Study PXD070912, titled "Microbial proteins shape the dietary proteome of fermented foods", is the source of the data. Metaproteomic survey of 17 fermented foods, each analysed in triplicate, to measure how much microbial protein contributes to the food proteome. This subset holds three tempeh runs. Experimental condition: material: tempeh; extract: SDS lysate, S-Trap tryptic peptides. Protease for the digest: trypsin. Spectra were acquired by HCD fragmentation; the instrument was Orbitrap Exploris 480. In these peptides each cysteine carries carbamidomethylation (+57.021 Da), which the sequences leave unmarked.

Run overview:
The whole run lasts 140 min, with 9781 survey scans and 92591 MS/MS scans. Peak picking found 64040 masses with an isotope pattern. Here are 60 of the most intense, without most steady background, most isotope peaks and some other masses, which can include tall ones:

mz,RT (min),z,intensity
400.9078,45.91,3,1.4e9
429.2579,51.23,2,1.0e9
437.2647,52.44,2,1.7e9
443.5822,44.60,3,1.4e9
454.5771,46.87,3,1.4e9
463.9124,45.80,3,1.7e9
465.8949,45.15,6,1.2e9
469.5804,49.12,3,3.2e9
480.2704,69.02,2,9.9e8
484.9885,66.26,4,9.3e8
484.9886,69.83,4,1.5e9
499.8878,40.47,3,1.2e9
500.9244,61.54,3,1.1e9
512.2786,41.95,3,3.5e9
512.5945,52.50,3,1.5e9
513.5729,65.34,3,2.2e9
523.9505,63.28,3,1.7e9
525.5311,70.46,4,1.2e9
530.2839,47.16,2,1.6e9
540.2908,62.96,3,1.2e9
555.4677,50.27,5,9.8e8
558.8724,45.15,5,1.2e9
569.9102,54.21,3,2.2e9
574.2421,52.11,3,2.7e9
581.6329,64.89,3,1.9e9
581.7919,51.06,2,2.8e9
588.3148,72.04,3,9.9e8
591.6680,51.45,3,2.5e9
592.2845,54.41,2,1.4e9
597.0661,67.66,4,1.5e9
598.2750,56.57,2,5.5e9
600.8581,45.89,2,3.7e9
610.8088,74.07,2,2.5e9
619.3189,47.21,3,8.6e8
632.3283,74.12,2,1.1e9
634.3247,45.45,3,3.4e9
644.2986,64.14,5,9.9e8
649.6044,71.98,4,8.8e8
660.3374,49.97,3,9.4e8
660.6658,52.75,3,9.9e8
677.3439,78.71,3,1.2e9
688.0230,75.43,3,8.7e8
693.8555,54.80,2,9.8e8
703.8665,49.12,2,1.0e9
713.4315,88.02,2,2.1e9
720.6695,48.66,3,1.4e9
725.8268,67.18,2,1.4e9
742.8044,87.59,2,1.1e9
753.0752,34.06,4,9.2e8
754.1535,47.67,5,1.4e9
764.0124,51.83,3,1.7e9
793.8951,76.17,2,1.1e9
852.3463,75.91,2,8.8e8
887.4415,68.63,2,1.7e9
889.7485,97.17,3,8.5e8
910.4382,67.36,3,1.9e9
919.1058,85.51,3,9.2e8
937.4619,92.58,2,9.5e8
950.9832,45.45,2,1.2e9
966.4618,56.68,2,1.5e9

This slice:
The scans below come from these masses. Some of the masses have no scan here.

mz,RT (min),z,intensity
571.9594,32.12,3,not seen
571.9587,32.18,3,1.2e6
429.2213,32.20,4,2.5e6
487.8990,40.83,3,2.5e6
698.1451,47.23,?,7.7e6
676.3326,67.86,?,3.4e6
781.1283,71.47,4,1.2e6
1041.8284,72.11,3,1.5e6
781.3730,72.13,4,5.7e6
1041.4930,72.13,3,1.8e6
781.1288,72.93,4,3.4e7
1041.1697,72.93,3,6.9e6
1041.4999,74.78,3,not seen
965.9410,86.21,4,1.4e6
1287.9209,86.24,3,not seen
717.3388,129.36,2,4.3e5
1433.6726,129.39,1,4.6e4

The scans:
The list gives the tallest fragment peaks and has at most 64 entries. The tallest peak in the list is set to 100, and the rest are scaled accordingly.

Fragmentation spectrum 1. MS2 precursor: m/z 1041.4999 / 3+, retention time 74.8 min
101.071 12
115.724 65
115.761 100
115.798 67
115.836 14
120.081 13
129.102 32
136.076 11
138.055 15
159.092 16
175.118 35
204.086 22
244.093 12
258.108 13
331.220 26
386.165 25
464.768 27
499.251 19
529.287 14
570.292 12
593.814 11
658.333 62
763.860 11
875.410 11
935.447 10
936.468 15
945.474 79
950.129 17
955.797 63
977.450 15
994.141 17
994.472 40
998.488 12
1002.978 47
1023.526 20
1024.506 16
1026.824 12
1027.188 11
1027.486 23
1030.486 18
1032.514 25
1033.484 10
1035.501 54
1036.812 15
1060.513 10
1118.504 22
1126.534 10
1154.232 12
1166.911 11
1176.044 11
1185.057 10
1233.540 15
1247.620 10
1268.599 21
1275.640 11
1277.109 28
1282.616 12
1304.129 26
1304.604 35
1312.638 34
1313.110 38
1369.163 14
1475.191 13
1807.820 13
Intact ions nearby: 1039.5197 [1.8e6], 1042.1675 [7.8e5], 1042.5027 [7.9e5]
Peak annotations:
y1	175.118
y2	331.220
y8^2	464.768
y9^2	529.287
y10^2	593.814
y11^2	658.333
y16^2	945.474
y17^2	1002.978
y18^2	1060.513
y22^2	1277.109
y23^2	1312.638
y24^2	1369.163
y25^3	955.797
y26^3	994.141
b3	258.108
b4	386.165
b5	499.251
b6	570.292
b11	1118.504
b12	1233.540
b17	1807.820
b22^2	1176.044
y16-H2O^2	936.468
y17-NH3^2	994.472
y22-NH3^2	1268.599
y23-NH3^2	1304.129
precursor-H2O^3	1035.501
internal DQ	244.093
imm Q	101.071
imm F	120.081
Proposed peptide: AADQIAGQTFN(deam)DVGRFDEEEGVVNVERR, 0.98

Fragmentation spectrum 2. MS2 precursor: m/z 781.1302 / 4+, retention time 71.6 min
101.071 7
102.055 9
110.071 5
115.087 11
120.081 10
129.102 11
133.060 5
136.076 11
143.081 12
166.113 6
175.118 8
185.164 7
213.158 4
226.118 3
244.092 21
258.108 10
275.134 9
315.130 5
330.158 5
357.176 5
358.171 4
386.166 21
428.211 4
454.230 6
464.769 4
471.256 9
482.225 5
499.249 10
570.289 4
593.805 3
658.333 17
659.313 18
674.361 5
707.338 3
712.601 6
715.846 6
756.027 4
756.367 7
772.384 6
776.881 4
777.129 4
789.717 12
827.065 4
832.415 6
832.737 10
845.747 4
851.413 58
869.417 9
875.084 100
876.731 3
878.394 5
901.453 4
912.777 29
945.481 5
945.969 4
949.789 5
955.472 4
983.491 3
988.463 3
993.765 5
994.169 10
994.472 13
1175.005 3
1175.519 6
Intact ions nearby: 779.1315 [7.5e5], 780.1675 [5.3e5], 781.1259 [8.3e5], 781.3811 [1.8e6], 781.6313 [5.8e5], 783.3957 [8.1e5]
Compared with scan 1, this peptide measures about 0.99 Da lighter. Shared peaks include scan 1's b4, b5, b6, y1, y8^2, y10^2, y11^2 and y16^2. Shifted by that mass, divided by the ion's charge: that scan's y25^3 to 955.472.
Peak annotations:
y1	175.118
y2^2	166.113
y8^2	464.769
y10^2	593.805
y11^2	658.333
y12^2	715.846
y16^2	945.481
y19^3	756.027
y20^3	789.717
y21^3	832.415
y22^3	851.413
y23^3	875.084
y24^3	912.777
y25^3	955.472
b2	143.081
b3	258.108
b4	386.166
b5	499.249
b6	570.289
b22^2	1175.519
y12-NH3^2	707.338
y17-NH3^2	994.472
b5-NH3	482.225
a2	115.087
a4	358.171
a5	471.256
precursor-NH3^4	776.881
internal DQ	244.092
internal ADQ	315.130
internal DQI	357.176
internal ADQI	428.211
imm Q	101.071
imm E	102.055
imm F	120.081
y19^3+i	756.367
precursor-NH3^4+i	777.129
Proposed peptide: AADQIAGQTFNDVGRFDEEEGVVNVERR, 0.99

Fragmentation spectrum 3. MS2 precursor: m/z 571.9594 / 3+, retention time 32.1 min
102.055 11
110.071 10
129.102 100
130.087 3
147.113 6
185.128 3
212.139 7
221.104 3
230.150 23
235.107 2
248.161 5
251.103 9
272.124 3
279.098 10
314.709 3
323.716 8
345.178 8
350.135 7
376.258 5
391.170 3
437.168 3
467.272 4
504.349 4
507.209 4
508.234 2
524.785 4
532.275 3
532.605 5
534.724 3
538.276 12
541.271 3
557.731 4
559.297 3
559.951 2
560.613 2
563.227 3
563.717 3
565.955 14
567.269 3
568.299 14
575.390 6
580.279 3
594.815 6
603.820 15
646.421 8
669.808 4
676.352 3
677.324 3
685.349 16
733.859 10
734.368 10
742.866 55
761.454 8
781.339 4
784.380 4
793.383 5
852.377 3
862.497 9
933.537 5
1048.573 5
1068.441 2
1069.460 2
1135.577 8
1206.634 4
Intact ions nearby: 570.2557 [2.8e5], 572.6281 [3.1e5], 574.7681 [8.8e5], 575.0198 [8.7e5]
Peak annotations:
y1	147.113
y2	248.161
y3	376.258
y4	504.349
y5	575.390
y6	646.421
y6^2	323.716
y7	761.454
y8	862.497
y9	933.537
y9^2	467.272
y10	1048.573
y10^2	524.785
y11	1135.577
y11^2	568.299
y12	1206.634
y12^2	603.820
y13^2	685.349
y14^2	742.866
y15^3	538.276
b2	230.150
b3	345.178
b4	508.234
b7	781.339
b7^2	391.170
b8	852.377
b10	1068.441
b10^2	534.724
b13^2	669.808
b14^2	733.859
b15^2	784.380
y1-H2O	129.102
y1-NH3	130.087
y6-H2O^2	314.709
y11-H2O^2	559.297
y12-H2O^2	594.815
y13-H2O^2	676.352
b2-H2O	212.139
precursor-H2O^3	565.955
internal YA	235.107
internal DY-CO	251.103
internal DY	279.098
internal DYA	350.135
internal DYAS	437.168
b14^2+i	734.368
Proposed peptide: TKDYASDATDAAKKTK, 0.99

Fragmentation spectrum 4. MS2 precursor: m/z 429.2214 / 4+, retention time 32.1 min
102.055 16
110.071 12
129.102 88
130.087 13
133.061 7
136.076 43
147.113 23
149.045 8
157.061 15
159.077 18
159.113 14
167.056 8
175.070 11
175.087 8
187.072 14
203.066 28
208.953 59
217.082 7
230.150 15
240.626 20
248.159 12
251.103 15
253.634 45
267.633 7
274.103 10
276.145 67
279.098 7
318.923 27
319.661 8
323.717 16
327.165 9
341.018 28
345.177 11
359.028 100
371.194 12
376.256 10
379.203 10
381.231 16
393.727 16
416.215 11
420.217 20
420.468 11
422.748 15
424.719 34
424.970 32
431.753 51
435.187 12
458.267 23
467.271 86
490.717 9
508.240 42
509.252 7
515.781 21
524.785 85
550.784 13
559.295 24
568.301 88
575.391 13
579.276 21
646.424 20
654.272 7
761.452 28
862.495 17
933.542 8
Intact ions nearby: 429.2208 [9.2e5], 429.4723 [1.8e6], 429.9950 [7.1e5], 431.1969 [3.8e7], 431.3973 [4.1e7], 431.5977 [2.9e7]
Same neutral mass as scan 3, in a different charge state and at about the same time. Shared peaks include scan 3's y6, y6^2, y7, y8, y9, y9^2, y10^2 and y11^2.
Peak annotations:
y1	147.113
y2	248.159
y3	376.256
y5	575.391
y6	646.424
y6^2	323.717
y7	761.452
y7^2	381.231
y8	862.495
y8^2	431.753
y9	933.542
y9^2	467.271
y10^2	524.785
y11^2	568.301
y11^3	379.203
b2	230.150
b3	345.177
b4	508.240
b5	579.276
y1-H2O	129.102
y1-NH3	130.087
y8-H2O^2	422.748
y9-H2O^2	458.267
y10-H2O^2	515.781
y11-H2O^2	559.295
b3-H2O	327.165
precursor-H2O^4	424.719
internal AS	159.077
internal SD-CO	175.070
internal DA	187.072
internal SD	203.066
internal TD	217.082
internal DY-CO	251.103
internal ASD	274.103
internal DY	279.098
imm Y	136.076
precursor-H2O^4+i	424.970
Proposed peptide: TKDYASDATDAAKKTK, 0.99

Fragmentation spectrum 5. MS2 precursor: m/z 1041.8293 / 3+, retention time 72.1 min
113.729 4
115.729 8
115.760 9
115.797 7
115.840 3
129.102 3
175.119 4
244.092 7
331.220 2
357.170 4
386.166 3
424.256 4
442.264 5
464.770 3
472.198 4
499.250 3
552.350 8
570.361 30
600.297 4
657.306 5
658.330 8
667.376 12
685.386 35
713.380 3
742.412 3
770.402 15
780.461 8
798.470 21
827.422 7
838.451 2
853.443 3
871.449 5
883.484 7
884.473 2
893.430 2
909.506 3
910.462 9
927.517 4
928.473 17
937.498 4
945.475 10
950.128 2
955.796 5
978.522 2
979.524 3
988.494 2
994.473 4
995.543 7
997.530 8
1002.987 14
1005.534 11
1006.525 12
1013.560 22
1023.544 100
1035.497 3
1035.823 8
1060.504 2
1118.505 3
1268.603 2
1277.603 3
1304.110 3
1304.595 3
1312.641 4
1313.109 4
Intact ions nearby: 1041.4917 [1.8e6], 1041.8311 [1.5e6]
Peak annotations:
y1	175.119
y2	331.220
y8^2	464.770
y11^2	658.330
y16^2	945.475
y17^2	1002.987
y18^2	1060.504
y25^3	955.796
b4	386.166
b5	499.250
b11	1118.505
y17-NH3^2	994.473
y23-NH3^2	1304.110
precursor-H2O^3	1035.497
precursor-NH3^3	1035.823
Proposed peptide: AADQIAGQTFN(deam)DVGRFDEEEGVVNVERR selected as M+1, 0.65; AADQIAGQ(deam)TFN(deam)DVGRFDEEEGVVNVERR, 0.20

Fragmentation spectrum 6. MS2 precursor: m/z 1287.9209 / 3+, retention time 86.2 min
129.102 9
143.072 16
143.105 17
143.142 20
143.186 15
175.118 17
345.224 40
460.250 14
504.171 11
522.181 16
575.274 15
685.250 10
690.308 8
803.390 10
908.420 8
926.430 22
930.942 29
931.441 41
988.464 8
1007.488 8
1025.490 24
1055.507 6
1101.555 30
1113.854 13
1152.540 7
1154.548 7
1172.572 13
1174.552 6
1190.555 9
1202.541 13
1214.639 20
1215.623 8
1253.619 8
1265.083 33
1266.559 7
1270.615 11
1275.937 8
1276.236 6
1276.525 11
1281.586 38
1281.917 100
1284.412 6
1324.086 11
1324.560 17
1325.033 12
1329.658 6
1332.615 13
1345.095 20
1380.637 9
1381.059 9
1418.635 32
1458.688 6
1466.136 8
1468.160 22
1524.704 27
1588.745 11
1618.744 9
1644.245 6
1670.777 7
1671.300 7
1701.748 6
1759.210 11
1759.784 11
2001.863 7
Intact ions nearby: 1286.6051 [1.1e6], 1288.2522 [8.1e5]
Peak annotations:
y1	175.118
y3	345.224
y4	460.250
y5	575.274
y6	690.308
y7	803.390
y8	931.441
y10	1101.555
y11	1214.639
y12	1329.658
y13	1458.688
y14	1618.744
y16^2	930.942
y17^2	988.464
y20^2	1152.540
y22^2	1265.083
y23^2	1345.095
y24^2	1418.635
y25^2	1468.160
y26^2	1524.704
y27^2	1588.745
b4	522.181
b5	685.250
b7	926.430
b8	1025.490
b9	1172.572
b10	1332.615
b20^2	1266.559
b4-H2O	504.171
b7-H2O	908.420
b8-H2O	1007.488
b9-H2O	1154.548
precursor-H2O^3	1281.586
precursor-NH3^3	1281.917
Proposed peptide: EYNDYKLVFCPQQAEDNKCEDIGIQIDDDGIR selected as M+1, 0.99

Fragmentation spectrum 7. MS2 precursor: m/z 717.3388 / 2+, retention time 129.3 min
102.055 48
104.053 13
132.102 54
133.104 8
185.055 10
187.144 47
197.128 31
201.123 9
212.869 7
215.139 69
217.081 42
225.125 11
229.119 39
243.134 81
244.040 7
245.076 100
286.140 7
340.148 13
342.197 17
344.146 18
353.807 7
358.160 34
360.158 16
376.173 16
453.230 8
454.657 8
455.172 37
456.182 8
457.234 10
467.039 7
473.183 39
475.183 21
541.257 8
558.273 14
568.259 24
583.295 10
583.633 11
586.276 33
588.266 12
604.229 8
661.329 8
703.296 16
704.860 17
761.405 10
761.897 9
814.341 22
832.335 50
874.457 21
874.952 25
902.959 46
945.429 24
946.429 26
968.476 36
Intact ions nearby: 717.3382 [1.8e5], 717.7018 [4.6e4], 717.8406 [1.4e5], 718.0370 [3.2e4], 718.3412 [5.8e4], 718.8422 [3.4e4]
Peak annotations:
y1	132.102
y3	376.173
b2	243.134
b3	358.160
b4	473.183
b5	586.276
b7	832.335
b8	945.429
b2-H2O	225.125
b3-H2O	340.148
b4-H2O	455.172
b5-H2O	568.259
b7-H2O	814.341
a1	102.055
a2	215.139
a5	558.273
internal ID-CO	201.123
internal DE-CO	217.081
internal ID	229.119
internal DE	245.076
internal IDD	344.146
internal DLM	360.158
internal DDLM	475.183
imm M	104.053
y1+i	133.104
b8+i	946.429
Proposed peptide: EIDDLMDLIDEI, 0.99

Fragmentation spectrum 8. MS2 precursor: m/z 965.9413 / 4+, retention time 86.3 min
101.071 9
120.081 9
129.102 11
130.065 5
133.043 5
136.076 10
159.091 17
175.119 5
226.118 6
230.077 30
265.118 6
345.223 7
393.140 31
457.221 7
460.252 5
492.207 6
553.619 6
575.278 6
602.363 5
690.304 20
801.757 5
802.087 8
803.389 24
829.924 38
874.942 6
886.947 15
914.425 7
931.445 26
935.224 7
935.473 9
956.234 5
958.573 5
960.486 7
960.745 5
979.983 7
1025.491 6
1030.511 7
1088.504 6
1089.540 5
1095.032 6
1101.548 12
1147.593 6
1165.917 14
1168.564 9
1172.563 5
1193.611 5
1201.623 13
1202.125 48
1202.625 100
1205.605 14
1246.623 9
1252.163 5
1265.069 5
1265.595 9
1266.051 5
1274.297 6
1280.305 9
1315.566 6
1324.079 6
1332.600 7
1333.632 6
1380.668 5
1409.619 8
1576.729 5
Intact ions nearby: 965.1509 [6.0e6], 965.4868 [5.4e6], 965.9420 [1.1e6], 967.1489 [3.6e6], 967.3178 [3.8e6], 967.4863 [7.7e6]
Peak annotations:
y1	175.119
y3	345.223
y4	460.252
y5	575.278
y6	690.304
y7	803.389
y8	931.445
y10	1101.548
y19^2	1088.504
y22^2	1265.069
b8	1025.491
b9	1172.563
b10	1332.600
y8-NH3	914.425
y8-H2O^2	457.221
y24-H2O^2	1409.619
b10-NH3	1315.566
a2	265.118
internal YND	393.140
imm Q	101.071
imm F	120.081
imm C(cam)	133.043
imm Y	136.076
Proposed peptide: EYNDYKLVFCPQQAEDNKCEDIGIQIDDDGIR, 0.90

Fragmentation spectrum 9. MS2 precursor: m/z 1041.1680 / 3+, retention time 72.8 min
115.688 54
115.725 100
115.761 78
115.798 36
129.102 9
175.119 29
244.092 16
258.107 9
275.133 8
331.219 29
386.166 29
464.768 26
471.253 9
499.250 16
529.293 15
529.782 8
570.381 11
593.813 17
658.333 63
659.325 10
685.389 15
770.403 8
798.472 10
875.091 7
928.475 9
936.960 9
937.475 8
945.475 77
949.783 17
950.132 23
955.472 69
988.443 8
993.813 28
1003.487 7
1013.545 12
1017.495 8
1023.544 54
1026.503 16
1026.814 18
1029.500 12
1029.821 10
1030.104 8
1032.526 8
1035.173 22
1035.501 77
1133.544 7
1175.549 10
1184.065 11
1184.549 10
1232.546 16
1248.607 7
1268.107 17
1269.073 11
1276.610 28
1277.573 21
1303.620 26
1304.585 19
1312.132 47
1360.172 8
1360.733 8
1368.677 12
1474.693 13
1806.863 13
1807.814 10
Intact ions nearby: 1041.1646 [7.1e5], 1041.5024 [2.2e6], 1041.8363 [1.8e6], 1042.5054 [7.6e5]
Same neutral mass as scan 2, at another charge. The peaks in common include scan 2's b4, b5, y1, y8^2, y10^2, y11^2, y16^2 and y25^3.
Peak annotations:
y1	175.119
y2	331.219
y8^2	464.768
y9^2	529.293
y10^2	593.813
y11^2	658.333
y16^2	945.475
y19^2	1133.544
y20^2	1184.065
y22^2	1276.610
y23^2	1312.132
y24^2	1368.677
y25^3	955.472
y26^3	993.813
y27^3	1017.495
b3	258.107
b4	386.166
b5	499.250
b10	1003.487
b12	1232.546
b17	1806.863
b22^2	1175.549
y16-NH3^2	936.960
y22-NH3^2	1268.107
y23-NH3^2	1303.620
y24-NH3^2	1360.172
a5	471.253
precursor-H2O^3	1035.173
precursor-NH3^3	1035.501
internal DQ	244.092
Proposed peptide: AADQIAGQTFNDVGRFDEEEGVVNVERR, 0.99

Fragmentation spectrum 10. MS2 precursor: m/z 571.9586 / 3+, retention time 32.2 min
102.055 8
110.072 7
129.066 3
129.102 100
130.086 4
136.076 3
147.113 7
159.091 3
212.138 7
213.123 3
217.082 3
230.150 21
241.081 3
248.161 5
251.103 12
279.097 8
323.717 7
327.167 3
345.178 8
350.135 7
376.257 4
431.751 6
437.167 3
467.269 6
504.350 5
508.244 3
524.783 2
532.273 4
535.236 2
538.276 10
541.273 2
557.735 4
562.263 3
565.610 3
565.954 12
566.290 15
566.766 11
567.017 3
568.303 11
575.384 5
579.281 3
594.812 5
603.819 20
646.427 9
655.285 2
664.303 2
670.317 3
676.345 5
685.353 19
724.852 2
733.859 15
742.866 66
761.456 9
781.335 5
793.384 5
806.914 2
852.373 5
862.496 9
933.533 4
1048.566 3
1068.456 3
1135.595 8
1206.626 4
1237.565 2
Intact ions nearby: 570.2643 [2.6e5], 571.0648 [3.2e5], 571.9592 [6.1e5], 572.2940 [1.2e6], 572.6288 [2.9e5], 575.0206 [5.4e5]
The same precursor as scan 3 and at about the same time. The peaks in common include scan 3's y10^2, y11, y11^2, y12, y12^2, y13^2, y14^2 and y15^3.
Peak annotations:
y1	147.113
y2	248.161
y3	376.257
y4	504.350
y5	575.384
y6	646.427
y6^2	323.717
y7	761.456
y8	862.496
y8^2	431.751
y9	933.533
y9^2	467.269
y10	1048.566
y10^2	524.783
y11	1135.595
y11^2	568.303
y12	1206.626
y12^2	603.819
y13^2	685.353
y14^2	742.866
y15^2	806.914
y15^3	538.276
b2	230.150
b3	345.178
b4	508.244
b5	579.281
b7	781.335
b8	852.373
b10	1068.456
b14^2	733.859
y1-H2O	129.102
y1-NH3	130.086
y12-H2O^2	594.812
y13-H2O^2	676.345
b2-H2O	212.138
b2-NH3	213.123
b3-H2O	327.167
b14-H2O^2	724.852
precursor-H2O^3	565.954
precursor-NH3^3	566.290
internal TD	217.082
internal DY-CO	251.103
internal DY	279.097
internal DYA	350.135
internal DYAS	437.167
imm Y	136.076
Proposed peptide: TKDYASDATDAAKKTK, 0.99

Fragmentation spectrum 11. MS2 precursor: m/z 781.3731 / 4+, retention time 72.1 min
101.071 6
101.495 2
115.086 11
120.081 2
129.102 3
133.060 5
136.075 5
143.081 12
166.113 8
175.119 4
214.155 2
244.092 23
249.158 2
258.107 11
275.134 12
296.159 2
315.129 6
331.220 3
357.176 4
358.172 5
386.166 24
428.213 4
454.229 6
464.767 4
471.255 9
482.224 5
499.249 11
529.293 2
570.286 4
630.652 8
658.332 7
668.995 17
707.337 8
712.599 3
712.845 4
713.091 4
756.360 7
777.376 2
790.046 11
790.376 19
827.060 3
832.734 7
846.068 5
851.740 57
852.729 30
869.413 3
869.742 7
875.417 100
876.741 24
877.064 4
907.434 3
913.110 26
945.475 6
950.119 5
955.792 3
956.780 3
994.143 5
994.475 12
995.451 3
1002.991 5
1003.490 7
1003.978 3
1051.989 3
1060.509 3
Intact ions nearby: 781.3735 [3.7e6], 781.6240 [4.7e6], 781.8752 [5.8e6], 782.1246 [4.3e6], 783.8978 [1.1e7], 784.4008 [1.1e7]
The same neutral mass as scan 1, at another charge, but 3 min earlier. The peaks in common include scan 1's y8^2, y9^2, y11^2, y16^2, y17^2, y18^2, y25^3 and y26^3.
Peak annotations:
y1	175.119
y2	331.220
y2^2	166.113
y8^2	464.767
y9^2	529.293
y11^2	658.332
y16^2	945.475
y16^3	630.652
y17^2	1002.991
y17^3	668.995
y18^2	1060.509
y18^3	707.337
y19^3	756.360
y20^3	790.046
y21^3	832.734
y22^3	851.740
y23^3	875.417
y24^3	913.110
y25^3	955.792
y26^3	994.143
b2	143.081
b3	258.107
b4	386.166
b5	499.249
b6	570.286
b10	1003.490
y17-NH3^2	994.475
y18-NH3^2	1051.989
b5-NH3	482.224
a2	115.086
a4	358.172
a5	471.255
internal DQ	244.092
internal ADQ	315.129
internal DQI	357.176
internal ADQI	428.213
imm Q	101.071
imm F	120.081
y20^3+i	790.376
Proposed peptide: AADQIAGQTFN(deam)DVGRFDEEEGVVNVERR, 0.85; AADQIAGQ(deam)TFNDVGRFDEEEGVVNVERR, 0.10

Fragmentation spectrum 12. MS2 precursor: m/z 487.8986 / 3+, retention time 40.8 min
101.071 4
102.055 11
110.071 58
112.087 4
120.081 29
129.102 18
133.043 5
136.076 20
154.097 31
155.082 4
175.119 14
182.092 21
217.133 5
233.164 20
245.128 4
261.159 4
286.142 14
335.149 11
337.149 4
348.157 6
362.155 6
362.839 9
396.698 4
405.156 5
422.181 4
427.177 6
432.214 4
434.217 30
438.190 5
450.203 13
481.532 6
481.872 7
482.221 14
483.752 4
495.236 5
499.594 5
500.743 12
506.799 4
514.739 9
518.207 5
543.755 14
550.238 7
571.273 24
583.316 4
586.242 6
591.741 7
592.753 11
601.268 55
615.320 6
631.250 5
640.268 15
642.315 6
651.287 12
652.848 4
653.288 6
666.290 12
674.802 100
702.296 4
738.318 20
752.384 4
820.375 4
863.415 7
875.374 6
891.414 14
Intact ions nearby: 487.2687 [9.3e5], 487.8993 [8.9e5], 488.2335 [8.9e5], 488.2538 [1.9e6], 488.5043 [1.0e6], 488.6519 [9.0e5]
Peak annotations:
y1	175.119
y2	335.149
y3	434.217
y4	571.273
y4^2	286.142
y5	642.315
y8^2	543.755
y8^3	362.839
y9^2	601.268
y10^2	674.802
y10^3	450.203
b2	261.159
b6	820.375
b7	891.414
b8^2	514.739
y9-NH3^2	592.753
y10-NH3^2	666.290
a2	233.164
a7	863.415
precursor-NH3^3	482.221
imm Q	101.071
imm H	110.071
imm R-NH3	112.087
imm F	120.081
imm C(cam)	133.043
Proposed peptide: LFDRQCAHVCR, 0.99

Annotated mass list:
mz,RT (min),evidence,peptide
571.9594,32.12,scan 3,TKDYASDATDAAKKTK
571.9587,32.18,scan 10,TKDYASDATDAAKKTK
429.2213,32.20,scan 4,TKDYASDATDAAKKTK
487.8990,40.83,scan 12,LFDRQCAHVCR
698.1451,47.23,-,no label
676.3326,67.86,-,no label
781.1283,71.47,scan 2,AADQIAGQTFNDVGRFDEEEGVVNVERR
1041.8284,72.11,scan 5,AADQIAGQTFN(deam)DVGRFDEEEGVVNVERR selected as M+1 (uncertain)
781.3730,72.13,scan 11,AADQIAGQTFN(deam)DVGRFDEEEGVVNVERR (site uncertain)
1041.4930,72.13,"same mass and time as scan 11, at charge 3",AADQIAGQTFN(deam)DVGRFDEEEGVVNVERR (site uncertain)
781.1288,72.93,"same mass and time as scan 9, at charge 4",AADQIAGQTFNDVGRFDEEEGVVNVERR
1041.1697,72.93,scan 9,AADQIAGQTFNDVGRFDEEEGVVNVERR
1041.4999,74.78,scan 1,AADQIAGQTFN(deam)DVGRFDEEEGVVNVERR
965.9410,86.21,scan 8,EYNDYKLVFCPQQAEDNKCEDIGIQIDDDGIR
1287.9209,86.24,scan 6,EYNDYKLVFCPQQAEDNKCEDIGIQIDDDGIR selected as M+1
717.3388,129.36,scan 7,EIDDLMDLIDEI
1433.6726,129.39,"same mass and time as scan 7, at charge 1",EIDDLMDLIDEI